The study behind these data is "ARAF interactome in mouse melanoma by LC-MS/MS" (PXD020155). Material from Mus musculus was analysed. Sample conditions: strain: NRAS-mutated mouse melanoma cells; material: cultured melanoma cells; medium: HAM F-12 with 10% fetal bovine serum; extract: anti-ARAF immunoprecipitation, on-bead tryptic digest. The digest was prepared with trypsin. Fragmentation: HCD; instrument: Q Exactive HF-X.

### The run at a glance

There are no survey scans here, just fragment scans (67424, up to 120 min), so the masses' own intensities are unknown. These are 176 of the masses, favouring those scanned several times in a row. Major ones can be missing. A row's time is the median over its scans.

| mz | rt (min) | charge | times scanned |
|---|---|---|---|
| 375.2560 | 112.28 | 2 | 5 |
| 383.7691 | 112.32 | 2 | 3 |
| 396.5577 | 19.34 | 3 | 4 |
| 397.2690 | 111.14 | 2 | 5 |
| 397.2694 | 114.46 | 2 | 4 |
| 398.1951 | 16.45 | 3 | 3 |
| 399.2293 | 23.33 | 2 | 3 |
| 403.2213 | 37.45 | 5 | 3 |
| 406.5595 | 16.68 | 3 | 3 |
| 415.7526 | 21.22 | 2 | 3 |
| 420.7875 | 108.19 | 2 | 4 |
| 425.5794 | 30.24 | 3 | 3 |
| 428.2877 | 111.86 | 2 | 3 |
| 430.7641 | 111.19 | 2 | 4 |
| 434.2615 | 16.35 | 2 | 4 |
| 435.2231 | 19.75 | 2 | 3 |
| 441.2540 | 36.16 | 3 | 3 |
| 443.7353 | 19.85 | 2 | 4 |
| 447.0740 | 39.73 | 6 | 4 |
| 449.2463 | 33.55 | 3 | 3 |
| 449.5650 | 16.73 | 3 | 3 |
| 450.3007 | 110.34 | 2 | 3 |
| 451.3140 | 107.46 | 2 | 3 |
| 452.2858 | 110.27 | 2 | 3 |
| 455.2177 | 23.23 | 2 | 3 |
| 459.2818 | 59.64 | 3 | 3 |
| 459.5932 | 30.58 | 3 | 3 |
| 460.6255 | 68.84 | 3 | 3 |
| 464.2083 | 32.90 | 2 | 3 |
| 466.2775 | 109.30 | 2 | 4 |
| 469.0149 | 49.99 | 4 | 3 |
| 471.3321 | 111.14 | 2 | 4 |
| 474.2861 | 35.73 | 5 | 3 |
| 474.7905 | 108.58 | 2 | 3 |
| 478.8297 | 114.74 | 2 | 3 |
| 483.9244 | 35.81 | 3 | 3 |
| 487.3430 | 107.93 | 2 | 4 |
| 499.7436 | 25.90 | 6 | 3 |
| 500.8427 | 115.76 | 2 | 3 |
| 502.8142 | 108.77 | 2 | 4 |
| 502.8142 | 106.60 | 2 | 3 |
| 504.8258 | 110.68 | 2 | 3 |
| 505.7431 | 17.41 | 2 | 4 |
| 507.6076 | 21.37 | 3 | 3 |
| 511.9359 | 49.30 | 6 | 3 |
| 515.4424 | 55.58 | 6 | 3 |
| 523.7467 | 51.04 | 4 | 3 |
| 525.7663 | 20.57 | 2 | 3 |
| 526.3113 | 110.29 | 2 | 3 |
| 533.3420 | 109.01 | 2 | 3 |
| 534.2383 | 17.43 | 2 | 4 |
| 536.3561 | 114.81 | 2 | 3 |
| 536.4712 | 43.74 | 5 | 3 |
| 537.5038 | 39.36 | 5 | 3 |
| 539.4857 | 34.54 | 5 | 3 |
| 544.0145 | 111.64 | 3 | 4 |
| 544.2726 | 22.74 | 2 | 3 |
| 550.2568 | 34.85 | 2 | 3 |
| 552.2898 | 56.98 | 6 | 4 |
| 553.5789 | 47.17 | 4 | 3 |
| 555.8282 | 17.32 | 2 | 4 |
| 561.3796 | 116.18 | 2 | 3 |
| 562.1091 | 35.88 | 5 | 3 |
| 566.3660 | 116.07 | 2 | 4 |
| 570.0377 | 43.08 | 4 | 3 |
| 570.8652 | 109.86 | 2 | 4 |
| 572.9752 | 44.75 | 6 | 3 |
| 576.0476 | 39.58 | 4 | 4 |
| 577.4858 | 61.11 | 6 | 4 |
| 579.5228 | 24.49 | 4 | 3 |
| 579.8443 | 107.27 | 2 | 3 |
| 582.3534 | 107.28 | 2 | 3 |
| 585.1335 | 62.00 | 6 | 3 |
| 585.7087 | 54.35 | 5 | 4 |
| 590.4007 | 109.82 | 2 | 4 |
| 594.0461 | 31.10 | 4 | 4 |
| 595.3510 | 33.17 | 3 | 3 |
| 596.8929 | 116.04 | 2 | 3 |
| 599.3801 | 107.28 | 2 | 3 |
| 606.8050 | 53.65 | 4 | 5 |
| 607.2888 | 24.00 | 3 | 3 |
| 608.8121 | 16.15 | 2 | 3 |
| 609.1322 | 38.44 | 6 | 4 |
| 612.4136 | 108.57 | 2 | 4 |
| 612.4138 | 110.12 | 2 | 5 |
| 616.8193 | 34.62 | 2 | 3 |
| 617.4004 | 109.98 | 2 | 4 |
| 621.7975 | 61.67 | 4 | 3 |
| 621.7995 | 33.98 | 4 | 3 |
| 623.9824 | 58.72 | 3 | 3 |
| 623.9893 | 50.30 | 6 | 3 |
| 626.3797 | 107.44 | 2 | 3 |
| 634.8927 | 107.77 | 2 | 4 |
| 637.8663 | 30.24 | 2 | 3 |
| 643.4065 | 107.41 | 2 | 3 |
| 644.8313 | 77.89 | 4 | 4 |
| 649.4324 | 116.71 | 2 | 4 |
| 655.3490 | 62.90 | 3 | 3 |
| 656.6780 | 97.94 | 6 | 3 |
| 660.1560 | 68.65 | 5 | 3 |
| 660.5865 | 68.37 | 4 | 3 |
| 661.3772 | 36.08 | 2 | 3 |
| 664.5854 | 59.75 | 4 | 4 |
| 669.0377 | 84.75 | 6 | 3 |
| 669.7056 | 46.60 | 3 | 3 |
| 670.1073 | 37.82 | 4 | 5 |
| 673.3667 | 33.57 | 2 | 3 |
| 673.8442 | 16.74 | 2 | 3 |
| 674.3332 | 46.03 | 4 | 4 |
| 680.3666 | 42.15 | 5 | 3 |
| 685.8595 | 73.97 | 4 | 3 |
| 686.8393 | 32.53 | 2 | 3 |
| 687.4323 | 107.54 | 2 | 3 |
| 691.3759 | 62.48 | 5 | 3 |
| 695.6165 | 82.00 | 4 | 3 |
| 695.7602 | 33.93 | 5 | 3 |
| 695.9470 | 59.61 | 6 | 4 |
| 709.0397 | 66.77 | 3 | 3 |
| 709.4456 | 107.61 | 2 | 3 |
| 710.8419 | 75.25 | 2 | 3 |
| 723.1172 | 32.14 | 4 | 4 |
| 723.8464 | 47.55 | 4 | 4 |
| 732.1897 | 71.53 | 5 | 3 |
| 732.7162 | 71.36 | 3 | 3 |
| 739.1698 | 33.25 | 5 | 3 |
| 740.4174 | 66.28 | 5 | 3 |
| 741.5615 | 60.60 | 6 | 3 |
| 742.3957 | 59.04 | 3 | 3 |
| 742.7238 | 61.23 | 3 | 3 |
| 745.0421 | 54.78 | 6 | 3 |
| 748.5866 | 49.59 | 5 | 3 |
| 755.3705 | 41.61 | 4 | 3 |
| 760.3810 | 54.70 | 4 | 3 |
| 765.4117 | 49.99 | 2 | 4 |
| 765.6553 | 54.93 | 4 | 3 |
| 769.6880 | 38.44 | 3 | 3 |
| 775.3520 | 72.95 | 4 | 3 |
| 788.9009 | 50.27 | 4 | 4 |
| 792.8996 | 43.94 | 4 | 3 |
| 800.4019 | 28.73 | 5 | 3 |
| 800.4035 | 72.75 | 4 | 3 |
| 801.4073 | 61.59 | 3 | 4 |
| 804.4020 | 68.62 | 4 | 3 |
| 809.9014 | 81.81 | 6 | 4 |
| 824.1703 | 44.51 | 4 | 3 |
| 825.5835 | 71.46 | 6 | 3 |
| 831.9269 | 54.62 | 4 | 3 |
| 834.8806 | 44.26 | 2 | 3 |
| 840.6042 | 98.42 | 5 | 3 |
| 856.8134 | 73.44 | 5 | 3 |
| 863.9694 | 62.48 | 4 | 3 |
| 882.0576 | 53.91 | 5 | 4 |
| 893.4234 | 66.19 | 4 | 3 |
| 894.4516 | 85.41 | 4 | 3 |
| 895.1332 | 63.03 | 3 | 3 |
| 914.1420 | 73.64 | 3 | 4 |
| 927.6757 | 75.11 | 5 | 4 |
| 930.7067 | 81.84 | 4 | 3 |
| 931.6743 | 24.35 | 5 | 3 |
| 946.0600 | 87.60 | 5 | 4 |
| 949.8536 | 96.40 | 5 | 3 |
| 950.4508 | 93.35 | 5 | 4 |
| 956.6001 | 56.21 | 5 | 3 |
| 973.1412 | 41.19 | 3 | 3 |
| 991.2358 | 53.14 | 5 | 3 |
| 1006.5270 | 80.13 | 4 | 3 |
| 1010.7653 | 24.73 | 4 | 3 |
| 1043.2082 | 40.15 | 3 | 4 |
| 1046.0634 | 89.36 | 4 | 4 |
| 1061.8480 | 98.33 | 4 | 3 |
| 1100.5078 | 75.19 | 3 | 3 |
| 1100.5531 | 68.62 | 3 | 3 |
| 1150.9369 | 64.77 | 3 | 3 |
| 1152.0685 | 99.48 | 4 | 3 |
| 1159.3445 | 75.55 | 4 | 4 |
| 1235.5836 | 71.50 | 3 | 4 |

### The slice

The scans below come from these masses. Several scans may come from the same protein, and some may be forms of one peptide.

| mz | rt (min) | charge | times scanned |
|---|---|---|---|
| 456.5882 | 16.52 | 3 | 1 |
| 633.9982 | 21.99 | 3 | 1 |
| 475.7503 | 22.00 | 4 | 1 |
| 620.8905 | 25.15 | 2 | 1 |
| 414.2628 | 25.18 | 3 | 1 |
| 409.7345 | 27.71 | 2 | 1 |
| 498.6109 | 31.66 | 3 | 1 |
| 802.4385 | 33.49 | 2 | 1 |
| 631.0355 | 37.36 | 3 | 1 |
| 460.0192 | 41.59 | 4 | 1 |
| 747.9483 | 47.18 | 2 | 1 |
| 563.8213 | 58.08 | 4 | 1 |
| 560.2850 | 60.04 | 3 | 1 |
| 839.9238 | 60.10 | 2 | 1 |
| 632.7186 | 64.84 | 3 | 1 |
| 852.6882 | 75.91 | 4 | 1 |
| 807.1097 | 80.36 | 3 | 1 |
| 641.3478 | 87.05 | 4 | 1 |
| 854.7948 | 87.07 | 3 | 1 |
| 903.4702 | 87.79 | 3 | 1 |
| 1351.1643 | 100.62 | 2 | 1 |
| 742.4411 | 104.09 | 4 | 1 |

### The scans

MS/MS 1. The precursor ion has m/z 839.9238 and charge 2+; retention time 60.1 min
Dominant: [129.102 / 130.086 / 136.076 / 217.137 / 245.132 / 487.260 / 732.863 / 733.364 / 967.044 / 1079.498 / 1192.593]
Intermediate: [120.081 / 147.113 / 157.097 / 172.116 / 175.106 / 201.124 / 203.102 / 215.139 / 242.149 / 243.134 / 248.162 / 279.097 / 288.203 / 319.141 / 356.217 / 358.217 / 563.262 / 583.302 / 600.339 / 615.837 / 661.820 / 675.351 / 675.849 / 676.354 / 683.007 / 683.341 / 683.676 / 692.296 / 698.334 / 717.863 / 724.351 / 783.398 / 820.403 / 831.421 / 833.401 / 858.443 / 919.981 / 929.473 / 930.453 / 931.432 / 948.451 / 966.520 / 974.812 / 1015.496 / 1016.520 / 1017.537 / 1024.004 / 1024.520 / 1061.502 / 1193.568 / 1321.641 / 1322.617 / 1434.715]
Putative IDs: {"MILEIMQKEADETK": "firm, 99%"}
Ion assignments: 129.102 y1-H2O | 130.086 y1-NH3 | 147.113 y1 | 215.139 internal LE-CO | 217.137 a2 | 243.134 internal LE | 245.132 b2 | 248.162 y2 | 356.217 internal ILE | 358.217 b3 | 487.260 b4 | 563.262 y5 | 600.339 b5 | 692.296 y6 | 717.863 y12 2+ | 820.403 y7 | 831.421 precursor-NH3 2+ | 930.453 y8-H2O | 931.432 y8-NH3 | 948.451 y8 | 1061.502 y9-H2O | 1079.498 y9 | 1192.593 y10 | 1321.641 y11 | 1434.715 y12

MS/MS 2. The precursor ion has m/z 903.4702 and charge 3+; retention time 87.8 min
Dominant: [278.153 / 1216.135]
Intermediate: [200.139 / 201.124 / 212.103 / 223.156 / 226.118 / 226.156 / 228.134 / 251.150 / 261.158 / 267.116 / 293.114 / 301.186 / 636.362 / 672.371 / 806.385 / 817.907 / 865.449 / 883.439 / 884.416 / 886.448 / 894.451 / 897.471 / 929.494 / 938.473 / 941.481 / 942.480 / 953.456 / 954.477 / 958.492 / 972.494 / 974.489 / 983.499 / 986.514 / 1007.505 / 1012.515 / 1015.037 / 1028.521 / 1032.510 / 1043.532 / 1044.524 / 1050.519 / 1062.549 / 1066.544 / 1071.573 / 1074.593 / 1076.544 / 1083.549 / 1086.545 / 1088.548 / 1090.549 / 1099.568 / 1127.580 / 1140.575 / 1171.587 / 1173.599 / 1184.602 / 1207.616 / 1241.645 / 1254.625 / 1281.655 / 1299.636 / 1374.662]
Putative IDs: {"LSGFLRTLADQLEGREELLSSDMK": "good, 90%"}
Ion assignments: 201.124 b2 | 278.153 y2 | 817.907 y14 2+ | 897.471 precursor-H2O 3+ | 958.492 b17 2+ | 1015.037 b18 2+ | 1071.573 b19 2+ | 1074.593 b10 | 1207.616 y10 | 1216.135 b22 2+ | 1254.625 y22 2+ | 1281.655 b23 2+

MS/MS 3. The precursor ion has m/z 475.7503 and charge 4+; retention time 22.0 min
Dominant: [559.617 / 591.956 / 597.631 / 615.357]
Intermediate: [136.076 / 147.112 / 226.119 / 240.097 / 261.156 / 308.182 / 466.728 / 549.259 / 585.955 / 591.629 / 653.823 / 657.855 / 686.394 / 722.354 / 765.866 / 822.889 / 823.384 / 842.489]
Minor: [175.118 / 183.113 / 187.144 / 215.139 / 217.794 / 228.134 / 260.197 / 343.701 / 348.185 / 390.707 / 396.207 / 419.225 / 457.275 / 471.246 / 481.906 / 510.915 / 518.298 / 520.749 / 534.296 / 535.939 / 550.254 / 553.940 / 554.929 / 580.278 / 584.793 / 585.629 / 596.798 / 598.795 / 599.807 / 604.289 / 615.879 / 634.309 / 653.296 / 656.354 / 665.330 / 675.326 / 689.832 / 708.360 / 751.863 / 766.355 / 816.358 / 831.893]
Putative IDs: {"QQEQRYPQGVAPQRSK": "good, 90%"}
Ion assignments: 136.076 Y immonium | 147.112 y1 | 228.134 internal GVA | 240.097 b2-NH3 | 308.182 y5 2+ | 343.701 y6 2+ | 471.246 precursor-H2O 4+ | 520.749 b8-H2O 2+ | 534.296 y10 2+ | 549.259 b9-H2O 2+ | 598.795 b10-H2O 2+ | 615.357 y5 | 634.309 b11-H2O 2+ | 653.296 b5-NH3 | 686.394 y6 | 816.358 b6-NH3 | 842.489 y8

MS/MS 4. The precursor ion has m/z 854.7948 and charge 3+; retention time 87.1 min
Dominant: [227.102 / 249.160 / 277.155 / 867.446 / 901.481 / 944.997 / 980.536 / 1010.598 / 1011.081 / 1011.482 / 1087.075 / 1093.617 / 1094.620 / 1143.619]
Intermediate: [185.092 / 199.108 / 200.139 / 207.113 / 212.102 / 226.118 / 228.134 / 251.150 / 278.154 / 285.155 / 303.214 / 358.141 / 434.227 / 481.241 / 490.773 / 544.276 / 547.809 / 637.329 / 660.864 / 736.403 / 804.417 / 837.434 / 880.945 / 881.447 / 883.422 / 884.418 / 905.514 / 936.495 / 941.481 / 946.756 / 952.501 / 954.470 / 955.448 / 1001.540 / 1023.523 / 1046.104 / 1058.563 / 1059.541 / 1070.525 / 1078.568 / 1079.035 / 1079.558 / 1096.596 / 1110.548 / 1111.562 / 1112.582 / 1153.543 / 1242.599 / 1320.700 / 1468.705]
Putative IDs: {"LYIGNLSPAVTADDLRQLFGDRK": "good, 90%"}
Ion assignments: 249.160 a2 | 277.155 b2 | 285.155 internal IGN | 303.214 y2 | 544.276 b5-NH3 | 901.481 y16 2+ | 944.997 y17 2+ | 1001.540 y18 2+ | 1058.563 y19 2+ | 1078.568 y20-NH3 2+ | 1087.075 y20 2+ | 1143.619 y21 2+
Likely also present: THLRDMIILPEMVGSMVGVYNGK, 3+, precursor 854.11. Ions: 481.241 y4 | 637.329 y6 | 736.403 y7 | 867.446 b7 | 954.470 y9 | 980.536 b8 | 1093.617 b9

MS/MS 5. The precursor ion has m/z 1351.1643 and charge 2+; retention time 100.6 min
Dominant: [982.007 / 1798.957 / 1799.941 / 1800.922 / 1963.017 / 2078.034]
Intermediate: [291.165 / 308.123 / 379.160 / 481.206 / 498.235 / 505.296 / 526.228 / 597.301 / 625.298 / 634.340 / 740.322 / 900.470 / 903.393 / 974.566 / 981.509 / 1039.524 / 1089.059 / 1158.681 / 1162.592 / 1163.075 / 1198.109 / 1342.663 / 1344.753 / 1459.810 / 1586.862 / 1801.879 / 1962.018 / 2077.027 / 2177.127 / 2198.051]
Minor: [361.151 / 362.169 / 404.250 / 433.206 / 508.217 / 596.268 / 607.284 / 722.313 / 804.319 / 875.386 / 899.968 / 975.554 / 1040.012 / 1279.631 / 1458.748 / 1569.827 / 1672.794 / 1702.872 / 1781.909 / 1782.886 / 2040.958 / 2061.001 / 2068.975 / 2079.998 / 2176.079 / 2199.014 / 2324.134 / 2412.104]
Putative IDs: {"SGYAFVDYPDQNWAIRAIETLSGK": "firm, 99%"}
Ion assignments: 291.165 y3 | 308.123 b3 | 361.151 b4-H2O | 362.169 internal FVD | 379.160 b4 | 404.250 y4 | 433.206 internal AFVD | 498.235 a5 | 505.296 y5 | 508.217 b5-H2O | 526.228 b5 | 597.301 a6 | 607.284 b6-H2O | 625.298 b6 | 634.340 y6 | 722.313 b7-H2O | 740.322 b7 | 875.386 a8 | 899.968 y16 2+ | 903.393 b8 | 974.566 y9 | 981.509 y17 2+ | 982.007 y17 2+ isotope | 1158.681 y11 | 1342.663 precursor-NH3 2+ | 1344.753 y12 | 1569.827 y14-NH3 | 1586.862 y14 | 1781.909 y16-NH3 | 1798.957 y16 | 1962.018 y17 | 1963.017 y17 isotope | 2077.027 y18 | 2078.034 y18 isotope | 2176.079 y19

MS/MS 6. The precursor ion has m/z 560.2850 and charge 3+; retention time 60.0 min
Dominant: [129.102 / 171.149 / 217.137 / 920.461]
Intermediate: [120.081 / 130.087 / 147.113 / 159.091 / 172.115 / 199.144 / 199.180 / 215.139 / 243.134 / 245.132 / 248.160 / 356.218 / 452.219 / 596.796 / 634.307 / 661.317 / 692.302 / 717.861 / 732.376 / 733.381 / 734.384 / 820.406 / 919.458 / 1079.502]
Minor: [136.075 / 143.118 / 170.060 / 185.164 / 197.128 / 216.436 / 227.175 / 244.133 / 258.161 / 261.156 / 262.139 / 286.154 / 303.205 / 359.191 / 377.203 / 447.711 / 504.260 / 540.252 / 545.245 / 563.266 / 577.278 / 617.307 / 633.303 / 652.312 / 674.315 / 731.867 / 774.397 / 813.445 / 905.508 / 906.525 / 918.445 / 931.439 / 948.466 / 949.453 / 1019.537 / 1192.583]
Same neutral mass as scan 1, at another charge and at about the same time. The peaks in common include that scan's y2, y5, y6, y7, y8, y9, y10 and y12 2+.
Putative IDs: {"MILEIMQKEADETK": "firm, 99%"}
Ion assignments: 129.102 y1-H2O | 130.087 y1-NH3 | 147.113 y1 | 217.137 a2 | 245.132 b2 | 248.160 y2 | 356.218 internal ILE | 359.191 y3-H2O | 377.203 y3 | 540.252 y9 2+ | 563.266 y5 | 596.796 y10 2+ | 652.312 y11-H2O 2+ | 661.317 y11 2+ | 692.302 y6 | 717.861 y12 2+ | 774.397 y13 2+ | 820.406 y7 | 931.439 y8-NH3 | 948.466 y8 | 1079.502 y9 | 1192.583 y10

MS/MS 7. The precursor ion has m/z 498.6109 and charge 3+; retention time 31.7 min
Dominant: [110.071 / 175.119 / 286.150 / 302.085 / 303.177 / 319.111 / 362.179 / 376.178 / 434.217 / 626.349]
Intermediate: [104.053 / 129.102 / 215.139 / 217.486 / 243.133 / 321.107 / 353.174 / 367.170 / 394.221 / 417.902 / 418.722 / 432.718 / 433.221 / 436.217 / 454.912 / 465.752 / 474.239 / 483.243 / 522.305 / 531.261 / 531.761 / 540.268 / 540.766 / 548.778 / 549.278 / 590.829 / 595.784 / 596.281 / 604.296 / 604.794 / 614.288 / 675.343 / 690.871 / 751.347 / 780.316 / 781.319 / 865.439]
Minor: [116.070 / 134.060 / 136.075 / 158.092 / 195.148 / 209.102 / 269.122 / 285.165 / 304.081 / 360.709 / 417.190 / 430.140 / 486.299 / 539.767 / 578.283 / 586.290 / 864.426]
Putative IDs: {"LEAHIRVPSSTAGR": "firm, 99%"}
Ion assignments: 110.071 H immonium | 158.092 y1-NH3 | 175.119 y1 | 215.139 a2 | 243.133 b2 | 285.165 y3-H2O | 286.150 y3-NH3 | 303.177 y3 | 360.709 b6 2+ | 394.221 y11 3+ | 417.902 y12 3+ | 433.221 b4-H2O | 465.752 y9 2+ | 522.305 y10 2+ | 578.283 y6 | 590.829 y11 2+ | 626.349 y12 2+ | 675.343 y7 | 690.871 y13 2+

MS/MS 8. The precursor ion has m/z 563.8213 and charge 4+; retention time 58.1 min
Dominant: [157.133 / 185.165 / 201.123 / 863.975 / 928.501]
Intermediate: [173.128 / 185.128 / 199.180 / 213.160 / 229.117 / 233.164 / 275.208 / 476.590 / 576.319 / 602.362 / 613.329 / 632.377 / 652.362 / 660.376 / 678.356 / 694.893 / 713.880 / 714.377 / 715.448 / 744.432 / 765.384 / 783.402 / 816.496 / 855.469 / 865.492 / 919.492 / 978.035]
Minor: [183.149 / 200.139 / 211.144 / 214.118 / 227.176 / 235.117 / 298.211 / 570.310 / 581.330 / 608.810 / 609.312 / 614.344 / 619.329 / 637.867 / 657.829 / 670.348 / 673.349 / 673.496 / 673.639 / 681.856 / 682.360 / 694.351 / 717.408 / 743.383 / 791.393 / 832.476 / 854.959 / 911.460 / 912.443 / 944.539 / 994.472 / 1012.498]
Putative IDs: no reliable match

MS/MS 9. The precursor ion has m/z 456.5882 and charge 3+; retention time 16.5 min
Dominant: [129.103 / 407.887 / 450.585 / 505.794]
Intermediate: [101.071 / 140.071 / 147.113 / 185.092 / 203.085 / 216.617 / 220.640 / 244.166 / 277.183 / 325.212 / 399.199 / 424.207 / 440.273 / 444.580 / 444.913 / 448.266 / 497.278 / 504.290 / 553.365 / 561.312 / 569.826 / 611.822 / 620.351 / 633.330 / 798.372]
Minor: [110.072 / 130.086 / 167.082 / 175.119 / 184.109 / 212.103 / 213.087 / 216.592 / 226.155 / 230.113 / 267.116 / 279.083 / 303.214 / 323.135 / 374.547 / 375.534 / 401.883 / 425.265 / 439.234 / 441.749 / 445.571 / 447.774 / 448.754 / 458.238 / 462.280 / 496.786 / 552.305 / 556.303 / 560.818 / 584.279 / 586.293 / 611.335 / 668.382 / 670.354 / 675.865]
Putative IDs: {"QTQSRVDIHRK": "firm, 99%"}
Ion assignments: 101.071 a1 | 110.072 H immonium | 129.103 y1-H2O | 130.086 y1-NH3 | 147.113 y1 | 212.103 b2-H2O | 213.087 b2-NH3 | 220.640 y3 2+ | 230.113 b2 | 277.183 y4 2+ | 303.214 y2 | 399.199 b7-H2O 2+ | 440.273 y3 | 450.585 precursor-H2O 3+ | 458.238 internal SRVD | 462.280 y7 2+ | 496.786 y8-H2O 2+ | 497.278 y8-NH3 2+ | 505.794 y8 2+ | 560.818 y9-H2O 2+ | 561.312 y9-NH3 2+ | 569.826 y9 2+ | 584.279 b5-NH3 | 620.351 y10 2+ | 668.382 y5 | 798.372 b7-NH3

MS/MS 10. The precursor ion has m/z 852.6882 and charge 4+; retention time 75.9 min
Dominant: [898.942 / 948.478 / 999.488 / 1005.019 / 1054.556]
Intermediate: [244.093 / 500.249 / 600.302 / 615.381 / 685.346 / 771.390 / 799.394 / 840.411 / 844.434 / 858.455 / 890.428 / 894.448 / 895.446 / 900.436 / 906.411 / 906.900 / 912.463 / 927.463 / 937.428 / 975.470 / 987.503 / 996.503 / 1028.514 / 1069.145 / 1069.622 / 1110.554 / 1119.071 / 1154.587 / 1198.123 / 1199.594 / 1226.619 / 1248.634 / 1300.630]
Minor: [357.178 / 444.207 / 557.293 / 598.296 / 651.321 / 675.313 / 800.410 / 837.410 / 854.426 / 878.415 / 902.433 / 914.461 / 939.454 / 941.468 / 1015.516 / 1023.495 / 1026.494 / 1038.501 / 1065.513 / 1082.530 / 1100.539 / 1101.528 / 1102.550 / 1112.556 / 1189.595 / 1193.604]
Putative IDs: {"TVNELQNLTSAEVIVPRDQTPDENEEVIVR": "firm, 99%"}
Ion assignments: 244.093 internal NE | 357.178 internal NEL | 444.207 b4 | 557.293 b5 | 598.296 internal PRDQT | 600.302 y10 2+ | 615.381 y5 | 685.346 b6 | 799.394 b7 | 858.455 y7 | 890.428 y15-NH3 2+ | 895.446 b8-NH3 | 898.942 y15 2+ | 912.463 b8 | 939.454 y16-H2O 2+ | 948.478 y16 2+ | 987.503 y8 | 996.503 b9-NH3 | 1005.019 y17 2+ | 1054.556 b19 2+ | 1082.530 b10-H2O | 1100.539 b10 | 1102.550 y9 | 1110.554 y19-NH3 2+ | 1119.071 y19 2+ | 1154.587 y20 2+ | 1189.595 y21-NH3 2+ | 1198.123 y21 2+ | 1199.594 y10 | 1248.634 y22 2+ | 1300.630 b12

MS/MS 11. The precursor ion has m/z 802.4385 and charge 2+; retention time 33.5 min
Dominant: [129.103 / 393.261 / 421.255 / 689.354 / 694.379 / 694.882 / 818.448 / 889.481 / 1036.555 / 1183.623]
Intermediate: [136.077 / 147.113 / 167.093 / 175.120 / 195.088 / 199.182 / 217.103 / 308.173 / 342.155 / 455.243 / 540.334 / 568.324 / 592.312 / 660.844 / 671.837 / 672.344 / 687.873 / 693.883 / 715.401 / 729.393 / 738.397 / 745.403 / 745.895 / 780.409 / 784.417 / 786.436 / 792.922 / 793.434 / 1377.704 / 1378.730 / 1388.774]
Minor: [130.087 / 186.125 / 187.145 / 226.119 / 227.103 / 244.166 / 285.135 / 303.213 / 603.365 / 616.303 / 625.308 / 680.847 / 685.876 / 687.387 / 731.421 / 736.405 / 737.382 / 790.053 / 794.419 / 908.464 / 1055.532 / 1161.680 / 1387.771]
Putative IDs: {"IIGHFFASQTAQRK": "firm, 99%"}
Ion assignments: 129.103 y1-H2O | 130.087 y1-NH3 | 147.113 y1 | 167.093 internal GH-CO | 195.088 internal GH | 199.182 a2 | 285.135 internal HF | 303.213 y2 | 308.173 internal IGH | 342.155 internal GHF | 393.261 a4 | 421.255 b4 | 455.243 internal IGHF | 568.324 b5 | 592.312 y10 2+ | 603.365 y5 | 660.844 y11 2+ | 680.847 y12-NH3 2+ | 689.354 y12 2+ | 715.401 b6 | 729.393 b13 2+ | 731.421 y6 | 737.382 y13-NH3 2+ | 745.895 y13 2+ | 786.436 b7 | 793.434 precursor-H2O 2+ | 818.448 y7 | 889.481 y8 | 1036.555 y9 | 1183.623 y10 | 1377.704 y12

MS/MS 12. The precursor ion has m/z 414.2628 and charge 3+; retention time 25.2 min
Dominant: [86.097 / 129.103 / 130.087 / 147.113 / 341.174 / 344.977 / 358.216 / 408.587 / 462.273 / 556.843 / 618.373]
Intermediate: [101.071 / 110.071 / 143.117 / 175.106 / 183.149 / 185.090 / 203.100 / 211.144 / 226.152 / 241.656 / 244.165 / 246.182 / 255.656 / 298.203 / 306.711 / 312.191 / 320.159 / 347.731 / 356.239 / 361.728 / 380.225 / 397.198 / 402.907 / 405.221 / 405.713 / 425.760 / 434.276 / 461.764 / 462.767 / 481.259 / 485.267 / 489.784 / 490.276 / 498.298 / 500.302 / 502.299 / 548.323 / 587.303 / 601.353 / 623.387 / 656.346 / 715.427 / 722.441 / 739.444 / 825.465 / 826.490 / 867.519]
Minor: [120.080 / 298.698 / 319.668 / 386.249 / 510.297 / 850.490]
Putative IDs: {"KIREIVQQVK": "firm, 99%"}
Ion assignments: 86.097 L/I immonium | 101.071 Q immonium | 129.103 y1-H2O | 130.087 y1-NH3 | 147.113 y1 | 246.182 y2 | 255.656 b4-NH3 2+ | 408.587 precursor-NH3 3+ | 425.760 b7-NH3 2+ | 434.276 b7 2+ | 485.267 y4-NH3 | 500.302 y8 2+ | 502.299 y4 | 556.843 y9 2+ | 623.387 b5-NH3

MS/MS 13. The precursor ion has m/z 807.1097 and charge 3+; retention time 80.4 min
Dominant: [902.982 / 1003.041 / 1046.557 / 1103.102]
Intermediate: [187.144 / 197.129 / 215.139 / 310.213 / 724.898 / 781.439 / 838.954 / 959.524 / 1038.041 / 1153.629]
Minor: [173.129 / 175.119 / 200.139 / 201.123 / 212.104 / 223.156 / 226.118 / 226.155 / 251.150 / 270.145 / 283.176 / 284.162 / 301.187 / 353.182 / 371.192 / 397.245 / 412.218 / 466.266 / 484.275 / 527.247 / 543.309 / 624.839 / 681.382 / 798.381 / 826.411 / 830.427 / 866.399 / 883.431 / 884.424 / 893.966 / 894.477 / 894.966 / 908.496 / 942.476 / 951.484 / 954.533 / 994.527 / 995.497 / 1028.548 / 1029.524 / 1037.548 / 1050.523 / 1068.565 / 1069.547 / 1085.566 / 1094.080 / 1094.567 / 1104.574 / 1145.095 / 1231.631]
Putative IDs: {"ITISSLQDLSIYNPERTITVR": "firm, 99%"}
Ion assignments: 173.129 internal IS-CO | 175.119 y1 | 187.144 a2 | 197.129 b2-H2O | 201.123 internal IS | 212.104 internal NP | 215.139 b2 | 310.213 b3-H2O | 397.245 b4-H2O | 484.275 b5-H2O | 543.309 y9 2+ | 624.839 y10 2+ | 681.382 y11 2+ | 724.898 y12 2+ | 781.439 y13 2+ | 838.954 y14 2+ | 894.477 y15-NH3 2+ | 902.982 y15 2+ | 954.533 y8-NH3 | 959.524 y16 2+ | 994.527 y17-NH3 2+ | 1003.041 y17 2+ | 1037.548 y18-H2O 2+ | 1038.041 y18-NH3 2+ | 1046.557 y18 2+ | 1103.102 y19 2+ | 1153.629 y20 2+

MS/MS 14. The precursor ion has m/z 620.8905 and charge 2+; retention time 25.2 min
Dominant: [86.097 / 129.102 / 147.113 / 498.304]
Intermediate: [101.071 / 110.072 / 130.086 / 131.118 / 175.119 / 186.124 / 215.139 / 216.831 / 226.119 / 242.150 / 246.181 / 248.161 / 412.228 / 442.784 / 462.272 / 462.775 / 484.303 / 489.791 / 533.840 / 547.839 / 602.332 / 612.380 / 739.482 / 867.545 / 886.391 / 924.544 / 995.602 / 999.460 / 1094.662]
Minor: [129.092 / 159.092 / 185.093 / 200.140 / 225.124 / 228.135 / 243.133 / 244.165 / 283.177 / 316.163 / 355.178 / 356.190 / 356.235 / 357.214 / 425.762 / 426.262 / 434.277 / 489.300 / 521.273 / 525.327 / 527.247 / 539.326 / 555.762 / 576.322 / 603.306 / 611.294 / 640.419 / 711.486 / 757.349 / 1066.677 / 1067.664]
Same neutral mass as scan 12, at another charge and at about the same time. Recurring here: scan 12's b7 2+, y1 and y2.
Putative IDs: {"KIREIVQQVK": "firm, 99%"}
Ion assignments: 86.097 L/I immonium | 101.071 Q immonium | 129.102 y1-H2O | 130.086 y1-NH3 | 147.113 y1 | 246.181 y2 | 357.214 y3-NH3 | 425.762 b7-NH3 2+ | 426.262 b7-NH3 2+ isotope | 434.277 b7 2+ | 489.300 b8-H2O 2+ | 489.791 b8-NH3 2+ | 498.304 b8 2+ | 539.326 b9-NH3 2+ | 547.839 b9 2+ | 612.380 precursor-NH3 2+ | 640.419 b5 | 711.486 a6 | 739.482 b6 | 867.545 b7 | 995.602 b8 | 1066.677 a9 | 1094.662 b9

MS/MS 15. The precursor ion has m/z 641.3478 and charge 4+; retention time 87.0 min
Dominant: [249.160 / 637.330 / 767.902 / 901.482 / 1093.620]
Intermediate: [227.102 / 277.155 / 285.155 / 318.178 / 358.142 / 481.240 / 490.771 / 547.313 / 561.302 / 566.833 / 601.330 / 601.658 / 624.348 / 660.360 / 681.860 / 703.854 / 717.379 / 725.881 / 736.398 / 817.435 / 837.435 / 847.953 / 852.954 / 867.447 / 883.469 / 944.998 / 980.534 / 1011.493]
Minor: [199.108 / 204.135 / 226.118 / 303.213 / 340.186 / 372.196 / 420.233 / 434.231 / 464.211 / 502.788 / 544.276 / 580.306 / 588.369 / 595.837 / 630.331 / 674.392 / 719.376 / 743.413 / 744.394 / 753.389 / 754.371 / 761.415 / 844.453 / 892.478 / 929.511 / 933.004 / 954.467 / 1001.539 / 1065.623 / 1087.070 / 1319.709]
Same neutral mass as scan 4, at another charge and at about the same time. The peaks in common include that scan's b2, y2, y16 2+, y17 2+, y18 2+ and y20 2+.
Putative IDs: {"LYIGNLSPAVTADDLRQLFGDRK": "firm, 99%"}
Ion assignments: 249.160 a2 | 277.155 b2 | 285.155 internal IGN | 303.213 y2 | 544.276 b5-NH3 | 561.302 b5 | 566.833 y9 2+ | 624.348 y10 2+ | 630.331 y17 3+ | 674.392 b6 | 681.860 y11 2+ | 717.379 y12 2+ | 743.413 b7-H2O | 744.394 b7-NH3 | 761.415 b7 | 767.902 y13 2+ | 817.435 y14 2+ | 852.954 y15 2+ | 892.478 y16-H2O 2+ | 901.482 y16 2+ | 929.511 b9 | 944.998 y17 2+ | 1001.539 y18 2+ | 1087.070 y20 2+
Likely also present: THLRDMIILPEMVGSMVGVYNGK, 4+, precursor 640.83. Ions: 204.135 y2 | 318.178 y3 | 481.240 y4 | 580.306 y5 | 637.330 y6 | 736.398 y7 | 754.371 b6 | 867.447 b7 | 954.467 y9 | 980.534 b8 | 1011.493 y10 | 1093.620 b9 | 1319.709 b11

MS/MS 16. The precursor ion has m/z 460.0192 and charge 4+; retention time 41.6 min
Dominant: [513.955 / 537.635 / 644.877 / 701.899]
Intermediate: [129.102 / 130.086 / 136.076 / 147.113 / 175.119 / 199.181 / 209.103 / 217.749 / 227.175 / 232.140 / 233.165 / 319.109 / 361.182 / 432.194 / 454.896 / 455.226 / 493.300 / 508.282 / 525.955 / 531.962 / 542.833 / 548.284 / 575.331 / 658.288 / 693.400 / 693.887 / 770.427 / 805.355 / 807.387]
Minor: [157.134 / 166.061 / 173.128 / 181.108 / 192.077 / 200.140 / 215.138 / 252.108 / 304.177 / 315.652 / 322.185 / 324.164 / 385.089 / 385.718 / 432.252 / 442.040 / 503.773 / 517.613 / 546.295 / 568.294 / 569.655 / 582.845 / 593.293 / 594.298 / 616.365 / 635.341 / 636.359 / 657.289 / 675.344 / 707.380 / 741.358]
Putative IDs: {"ILAHNGFVGRLIGKEGR": "firm, 99%"}
Ion assignments: 175.119 y1 | 181.108 internal AH-CO | 199.181 a2 | 209.103 internal AH | 227.175 b2 | 232.140 y2 | 252.108 internal HN | 322.185 internal LAH | 361.182 y3 | 385.718 y14 4+ | 493.300 y9 2+ | 513.955 y14 3+ | 537.635 y15 3+ | 542.833 y10 2+ | 546.295 y5 | 575.331 y16 3+ | 616.365 y11 2+ | 636.359 y12-NH3 2+ | 644.877 y12 2+ | 701.899 y13 2+ | 770.427 y14 2+

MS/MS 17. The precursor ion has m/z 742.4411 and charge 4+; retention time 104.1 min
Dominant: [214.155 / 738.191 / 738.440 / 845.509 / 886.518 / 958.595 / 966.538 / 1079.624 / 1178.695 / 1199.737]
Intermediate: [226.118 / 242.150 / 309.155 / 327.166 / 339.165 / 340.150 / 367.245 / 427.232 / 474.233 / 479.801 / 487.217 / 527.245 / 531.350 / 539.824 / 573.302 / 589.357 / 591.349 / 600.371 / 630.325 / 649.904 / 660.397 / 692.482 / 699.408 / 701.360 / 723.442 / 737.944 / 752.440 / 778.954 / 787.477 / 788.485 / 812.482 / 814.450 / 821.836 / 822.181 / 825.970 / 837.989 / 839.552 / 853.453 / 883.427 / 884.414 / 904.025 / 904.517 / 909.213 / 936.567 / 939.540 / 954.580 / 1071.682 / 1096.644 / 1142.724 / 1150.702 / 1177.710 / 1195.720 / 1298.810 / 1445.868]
Putative IDs: {"QIDFPLRILVPTQFVGAIIGKEGLTIK": "firm, 99%"}
Ion assignments: 214.155 a2 | 242.150 b2 | 309.155 internal PTQ-H2O | 327.166 internal PTQ | 339.165 b3-H2O | 340.150 b3-NH3 | 367.245 internal PLR | 427.232 b7-NH3 2+ | 474.233 internal PTQF | 479.801 y9 2+ | 487.217 b4-NH3 | 531.350 y5 | 539.824 b9-H2O 2+ | 573.302 internal PTQFV | 589.357 b10-H2O 2+ | 591.349 y17 3+ | 600.371 y12 2+ | 630.325 internal PTQFVG | 649.904 y13 2+ | 660.397 y6 | 692.482 internal PLRILV | 723.442 y14 2+ | 737.944 precursor-H2O 4+ | 738.191 precursor-NH3 4+ | 738.440 precursor-NH3 4+ isotope | 752.440 b13-H2O 2+ | 778.954 y15-NH3 2+ | 787.477 y15 2+ | 788.485 y7 | 821.836 y23 3+ | 825.970 b14-H2O 2+ | 837.989 y16 2+ | 845.509 y8 | 853.453 b7-NH3 | 886.518 y17 2+ | 904.025 b16-H2O 2+ | 904.517 b16-NH3 2+ | 909.213 y25 3+ | 939.540 b17-H2O 2+ | 958.595 y9 | 966.538 b8-NH3 | 1071.682 y10 | 1079.624 b9-NH3 | 1096.644 b9 | 1142.724 y11 | 1177.710 b10-H2O | 1178.695 b10-NH3 | 1195.720 b10 | 1199.737 y12 | 1298.810 y13 | 1445.868 y14

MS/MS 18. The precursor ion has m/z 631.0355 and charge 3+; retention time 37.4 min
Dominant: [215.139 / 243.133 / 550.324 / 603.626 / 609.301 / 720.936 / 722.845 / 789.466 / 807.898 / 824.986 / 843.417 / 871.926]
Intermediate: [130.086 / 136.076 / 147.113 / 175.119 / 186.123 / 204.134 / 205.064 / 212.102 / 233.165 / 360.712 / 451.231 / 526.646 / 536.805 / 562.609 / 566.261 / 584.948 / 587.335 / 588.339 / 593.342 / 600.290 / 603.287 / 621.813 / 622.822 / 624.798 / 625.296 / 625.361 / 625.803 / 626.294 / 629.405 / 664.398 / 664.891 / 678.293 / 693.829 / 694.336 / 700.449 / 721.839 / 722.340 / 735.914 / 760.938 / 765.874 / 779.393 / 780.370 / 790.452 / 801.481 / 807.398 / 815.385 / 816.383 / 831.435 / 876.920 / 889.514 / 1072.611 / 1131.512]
Against scan 7, the neutral mass is about 397.27 Da heavier. Recurring here: that scan's b2 and b6 2+. Shifted by that mass, divided by the ion's charge: scan 7's y3 to 700.449 (y7 here), y7 to 1072.611 (y11 here), y9 2+ to 664.398 (y13 2+ here), y10 2+ to 720.936 (y14 2+ here), y11 2+ to 789.466 (y15 2+ here).
Putative IDs: {"LEAHIRVPSSTAGRVIGK": "firm, 99%"}
Ion assignments: 130.086 y1-NH3 | 147.113 y1 | 186.123 y2-H2O | 204.134 y2 | 215.139 a2 | 243.133 b2 | 360.712 b6 2+ | 451.231 b4 | 526.646 y15 3+ | 536.805 y11 2+ | 550.324 y16 3+ | 593.342 y17 3+ | 625.361 precursor-NH3 3+ | 629.405 y6 | 664.398 y13 2+ | 700.449 y7 | 720.936 y14 2+ | 789.466 y15 2+ | 801.481 y8 | 824.986 y16 2+ | 889.514 y17 2+ | 1072.611 y11

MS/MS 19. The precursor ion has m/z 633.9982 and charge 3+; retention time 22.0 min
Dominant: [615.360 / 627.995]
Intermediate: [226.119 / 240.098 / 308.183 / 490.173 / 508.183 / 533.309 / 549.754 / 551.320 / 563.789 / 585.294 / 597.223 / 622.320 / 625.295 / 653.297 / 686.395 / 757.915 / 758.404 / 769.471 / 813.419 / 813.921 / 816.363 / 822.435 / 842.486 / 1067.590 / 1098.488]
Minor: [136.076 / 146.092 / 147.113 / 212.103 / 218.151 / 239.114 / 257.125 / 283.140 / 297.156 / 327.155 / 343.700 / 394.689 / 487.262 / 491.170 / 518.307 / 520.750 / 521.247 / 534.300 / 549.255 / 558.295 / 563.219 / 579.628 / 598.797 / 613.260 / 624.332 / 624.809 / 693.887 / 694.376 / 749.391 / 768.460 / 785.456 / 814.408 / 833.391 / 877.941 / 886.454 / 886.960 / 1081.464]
The same neutral mass as scan 3, in a different charge state and at about the same time. The peaks in common include that scan's y1, y5, y5 2+, y6, y6 2+, y8 and y10 2+.
Putative IDs: {"QQEQRYPQGVAPQRSK": "firm, 99%"}
Ion assignments: 136.076 Y immonium | 147.113 y1 | 226.119 internal PQ | 239.114 b2-H2O | 240.098 b2-NH3 | 257.125 b2 | 283.140 internal PQG | 297.156 internal APQ | 308.183 y5 2+ | 327.155 b5-NH3 2+ | 343.700 y6 2+ | 518.307 y4 | 520.750 b8-H2O 2+ | 521.247 b8-NH3 2+ | 534.300 y10 2+ | 549.255 b9-H2O 2+ | 549.754 b9-NH3 2+ | 598.797 b10-H2O 2+ | 615.360 y5 | 627.995 precursor-H2O 3+ | 653.297 b5-NH3 | 686.395 y6 | 693.887 y12 2+ | 749.391 y13-NH3 2+ | 757.915 y13 2+ | 785.456 y7 | 813.419 y14-H2O 2+ | 813.921 y14-NH3 2+ | 816.363 b6-NH3 | 822.435 y14 2+ | 833.391 b6 | 842.486 y8 | 877.941 y15-NH3 2+ | 886.454 y15 2+ | 886.960 y15 2+ isotope | 1067.590 y10 | 1098.488 b9-NH3

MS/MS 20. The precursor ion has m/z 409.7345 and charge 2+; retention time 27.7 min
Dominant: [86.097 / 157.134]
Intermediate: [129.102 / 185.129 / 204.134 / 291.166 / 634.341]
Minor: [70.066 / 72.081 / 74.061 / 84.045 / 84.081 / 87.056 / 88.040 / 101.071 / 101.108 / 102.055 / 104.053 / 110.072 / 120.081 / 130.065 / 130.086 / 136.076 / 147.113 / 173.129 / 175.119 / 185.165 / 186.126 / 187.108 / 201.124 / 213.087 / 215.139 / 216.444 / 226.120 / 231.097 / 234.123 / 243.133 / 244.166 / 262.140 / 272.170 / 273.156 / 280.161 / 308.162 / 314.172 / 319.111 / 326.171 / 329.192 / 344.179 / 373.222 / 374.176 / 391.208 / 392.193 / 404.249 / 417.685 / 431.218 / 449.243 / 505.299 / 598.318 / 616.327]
Against scan 5, the neutral mass is about 1882.86 Da lighter. Shared peaks include scan 5's y3, y4, y5 and y6.
Putative IDs: {"AIETLSGK": "firm, 99%"}
Ion assignments: 74.061 T immonium | 84.045 E-H2O immonium | 84.081 K-NH3 immonium | 86.097 L/I immonium | 101.108 K immonium | 102.055 E immonium | 129.102 y1-H2O | 130.086 y1-NH3 | 147.113 y1 | 157.134 a2 | 173.129 internal LS-CO | 185.129 b2 | 186.126 y2-H2O | 187.108 y2-NH3 | 201.124 internal LS | 204.134 y2 | 213.087 internal ET-H2O | 215.139 internal TL | 231.097 internal ET | 243.133 internal IE | 273.156 y3-H2O | 291.166 y3 | 314.172 b3 | 326.171 internal IET-H2O | 344.179 internal IET | 404.249 y4 | 505.299 y5 | 616.327 y6-H2O | 634.341 y6

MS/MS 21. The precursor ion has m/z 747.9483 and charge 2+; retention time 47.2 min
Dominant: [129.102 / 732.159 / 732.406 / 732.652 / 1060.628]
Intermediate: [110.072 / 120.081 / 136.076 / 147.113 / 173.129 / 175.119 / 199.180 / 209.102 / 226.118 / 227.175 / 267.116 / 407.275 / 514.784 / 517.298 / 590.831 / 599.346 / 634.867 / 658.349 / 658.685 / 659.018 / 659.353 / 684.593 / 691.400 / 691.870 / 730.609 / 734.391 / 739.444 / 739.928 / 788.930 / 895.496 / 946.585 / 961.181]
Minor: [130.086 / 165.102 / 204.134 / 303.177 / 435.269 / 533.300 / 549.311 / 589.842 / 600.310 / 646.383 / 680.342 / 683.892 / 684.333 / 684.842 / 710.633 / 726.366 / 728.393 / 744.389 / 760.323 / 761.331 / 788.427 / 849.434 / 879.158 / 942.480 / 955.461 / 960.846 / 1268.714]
Compared with scan 16, this peptide measures about 342.17 Da lighter. Recurring here: scan 16's b2. Moved by the same mass, divided by the ion's charge: that scan's y5 to 204.134 (y2 here), y14 2+ to 599.346 (y11 2+ here).
Putative IDs: {"ILAHNGFVGRLIGK": "firm, 99%"}
Ion assignments: 110.072 H immonium | 120.081 F immonium | 129.102 y1-H2O | 130.086 y1-NH3 | 147.113 y1 | 199.180 a2 | 204.134 y2 | 227.175 b2 | 407.275 a4 | 435.269 b4 | 533.300 b10 2+ | 549.311 b5 | 589.842 b11 2+ | 590.831 y11-NH3 2+ | 599.346 y11 2+ | 634.867 y12 2+ | 646.383 b12 2+ | 691.400 y13 2+ | 739.444 precursor-NH3 2+ | 946.585 y9 | 1060.628 y10 | 1268.714 y12

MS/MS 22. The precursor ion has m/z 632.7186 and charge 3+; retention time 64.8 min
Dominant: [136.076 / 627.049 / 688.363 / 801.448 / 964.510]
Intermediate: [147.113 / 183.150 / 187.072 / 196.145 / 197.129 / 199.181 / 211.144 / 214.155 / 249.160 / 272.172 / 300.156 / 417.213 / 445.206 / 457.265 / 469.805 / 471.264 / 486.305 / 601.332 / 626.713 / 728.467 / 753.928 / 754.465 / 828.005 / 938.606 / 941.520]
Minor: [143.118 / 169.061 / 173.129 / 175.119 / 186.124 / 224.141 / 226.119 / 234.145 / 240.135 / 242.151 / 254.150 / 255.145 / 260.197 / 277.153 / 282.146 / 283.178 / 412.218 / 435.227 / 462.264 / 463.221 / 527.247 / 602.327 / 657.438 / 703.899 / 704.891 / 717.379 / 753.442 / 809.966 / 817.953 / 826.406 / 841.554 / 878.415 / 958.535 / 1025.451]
Putative IDs: {"QLFGDRKLPLAGQVLLK": "firm, 99%"}
Ion assignments: 147.113 y1 | 214.155 a2 | 224.141 b2-H2O | 242.151 b2 | 260.197 y2 | 469.805 y9 2+ | 471.264 b8-NH3 2+ | 626.713 precursor-H2O 3+ | 627.049 precursor-NH3 3+ | 657.438 y6 | 703.899 b13-H2O 2+ | 728.467 y7 | 753.442 b14-H2O 2+ | 753.928 b14-NH3 2+ | 754.465 y14 2+ | 828.005 y15 2+ | 841.554 y8 | 938.606 y9 | 941.520 b8-NH3
Likely also present: EGLYLSDTLPR, 2+, precursor 632.33. Ions: 175.119 y1 | 187.072 b2 | 272.172 y2 | 300.156 b3 | 463.221 b4 | 486.305 y4 | 601.332 y5 | 688.363 y6 | 801.448 y7 | 964.510 y8

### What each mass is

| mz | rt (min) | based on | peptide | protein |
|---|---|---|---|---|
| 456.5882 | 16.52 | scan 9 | QTQSRVDIHRK | Igf2bp2 |
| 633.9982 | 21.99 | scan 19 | QQEQRYPQGVAPQRSK | Igf2bp2 |
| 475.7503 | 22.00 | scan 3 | QQEQRYPQGVAPQRSK | Igf2bp2 |
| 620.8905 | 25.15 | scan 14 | KIREIVQQVK | Igf2bp2 |
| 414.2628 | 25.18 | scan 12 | KIREIVQQVK | Igf2bp2 |
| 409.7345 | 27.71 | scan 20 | AIETLSGK | Igf2bp2 |
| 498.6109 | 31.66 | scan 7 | LEAHIRVPSSTAGR | Igf2bp2 |
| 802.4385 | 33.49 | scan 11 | IIGHFFASQTAQRK | Igf2bp2 |
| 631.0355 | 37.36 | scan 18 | LEAHIRVPSSTAGRVIGK | Igf2bp2 |
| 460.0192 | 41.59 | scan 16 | ILAHNGFVGRLIGKEGR | Igf2bp2 |
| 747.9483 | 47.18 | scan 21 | ILAHNGFVGRLIGK | Igf2bp2 |
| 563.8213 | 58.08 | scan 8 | unassigned | - |
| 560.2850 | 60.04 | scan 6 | MILEIMQKEADETK | Igf2bp2 |
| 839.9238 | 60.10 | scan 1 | MILEIMQKEADETK | Igf2bp2 |
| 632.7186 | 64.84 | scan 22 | QLFGDRKLPLAGQVLLK | Igf2bp2 |
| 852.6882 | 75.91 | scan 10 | TVNELQNLTSAEVIVPRDQTPDENEEVIVR | Igf2bp2 |
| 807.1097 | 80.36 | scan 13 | ITISSLQDLSIYNPERTITVR | Igf2bp2 |
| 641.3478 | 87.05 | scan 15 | LYIGNLSPAVTADDLRQLFGDRK | Igf2bp2 |
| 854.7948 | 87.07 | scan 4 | LYIGNLSPAVTADDLRQLFGDRK | Igf2bp2 |
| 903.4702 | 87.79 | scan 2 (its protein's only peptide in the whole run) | LSGFLRTLADQLEGREELLSSDMK | Riox2 (rests on one peptide) |
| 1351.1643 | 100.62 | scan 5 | SGYAFVDYPDQNWAIRAIETLSGK | Igf2bp2 |
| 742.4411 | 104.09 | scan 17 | QIDFPLRILVPTQFVGAIIGKEGLTIK | Igf2bp2 |

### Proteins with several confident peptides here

- Scans 1, 3, 4, 5, 6, 7, 9, 10, 11, 12, 13, 14, 15, 16, 17, 18, 19, 20, 21 and 22: 16 peptides of Insulin-like growth factor 2 mRNA-binding protein 2 (Igf2bp2, Q5SF07). These scans cover residues 5-61, 184-210, 215-225, 250-263, 272-288, 301-321, 503-520 and 524-592 of its 592 residues.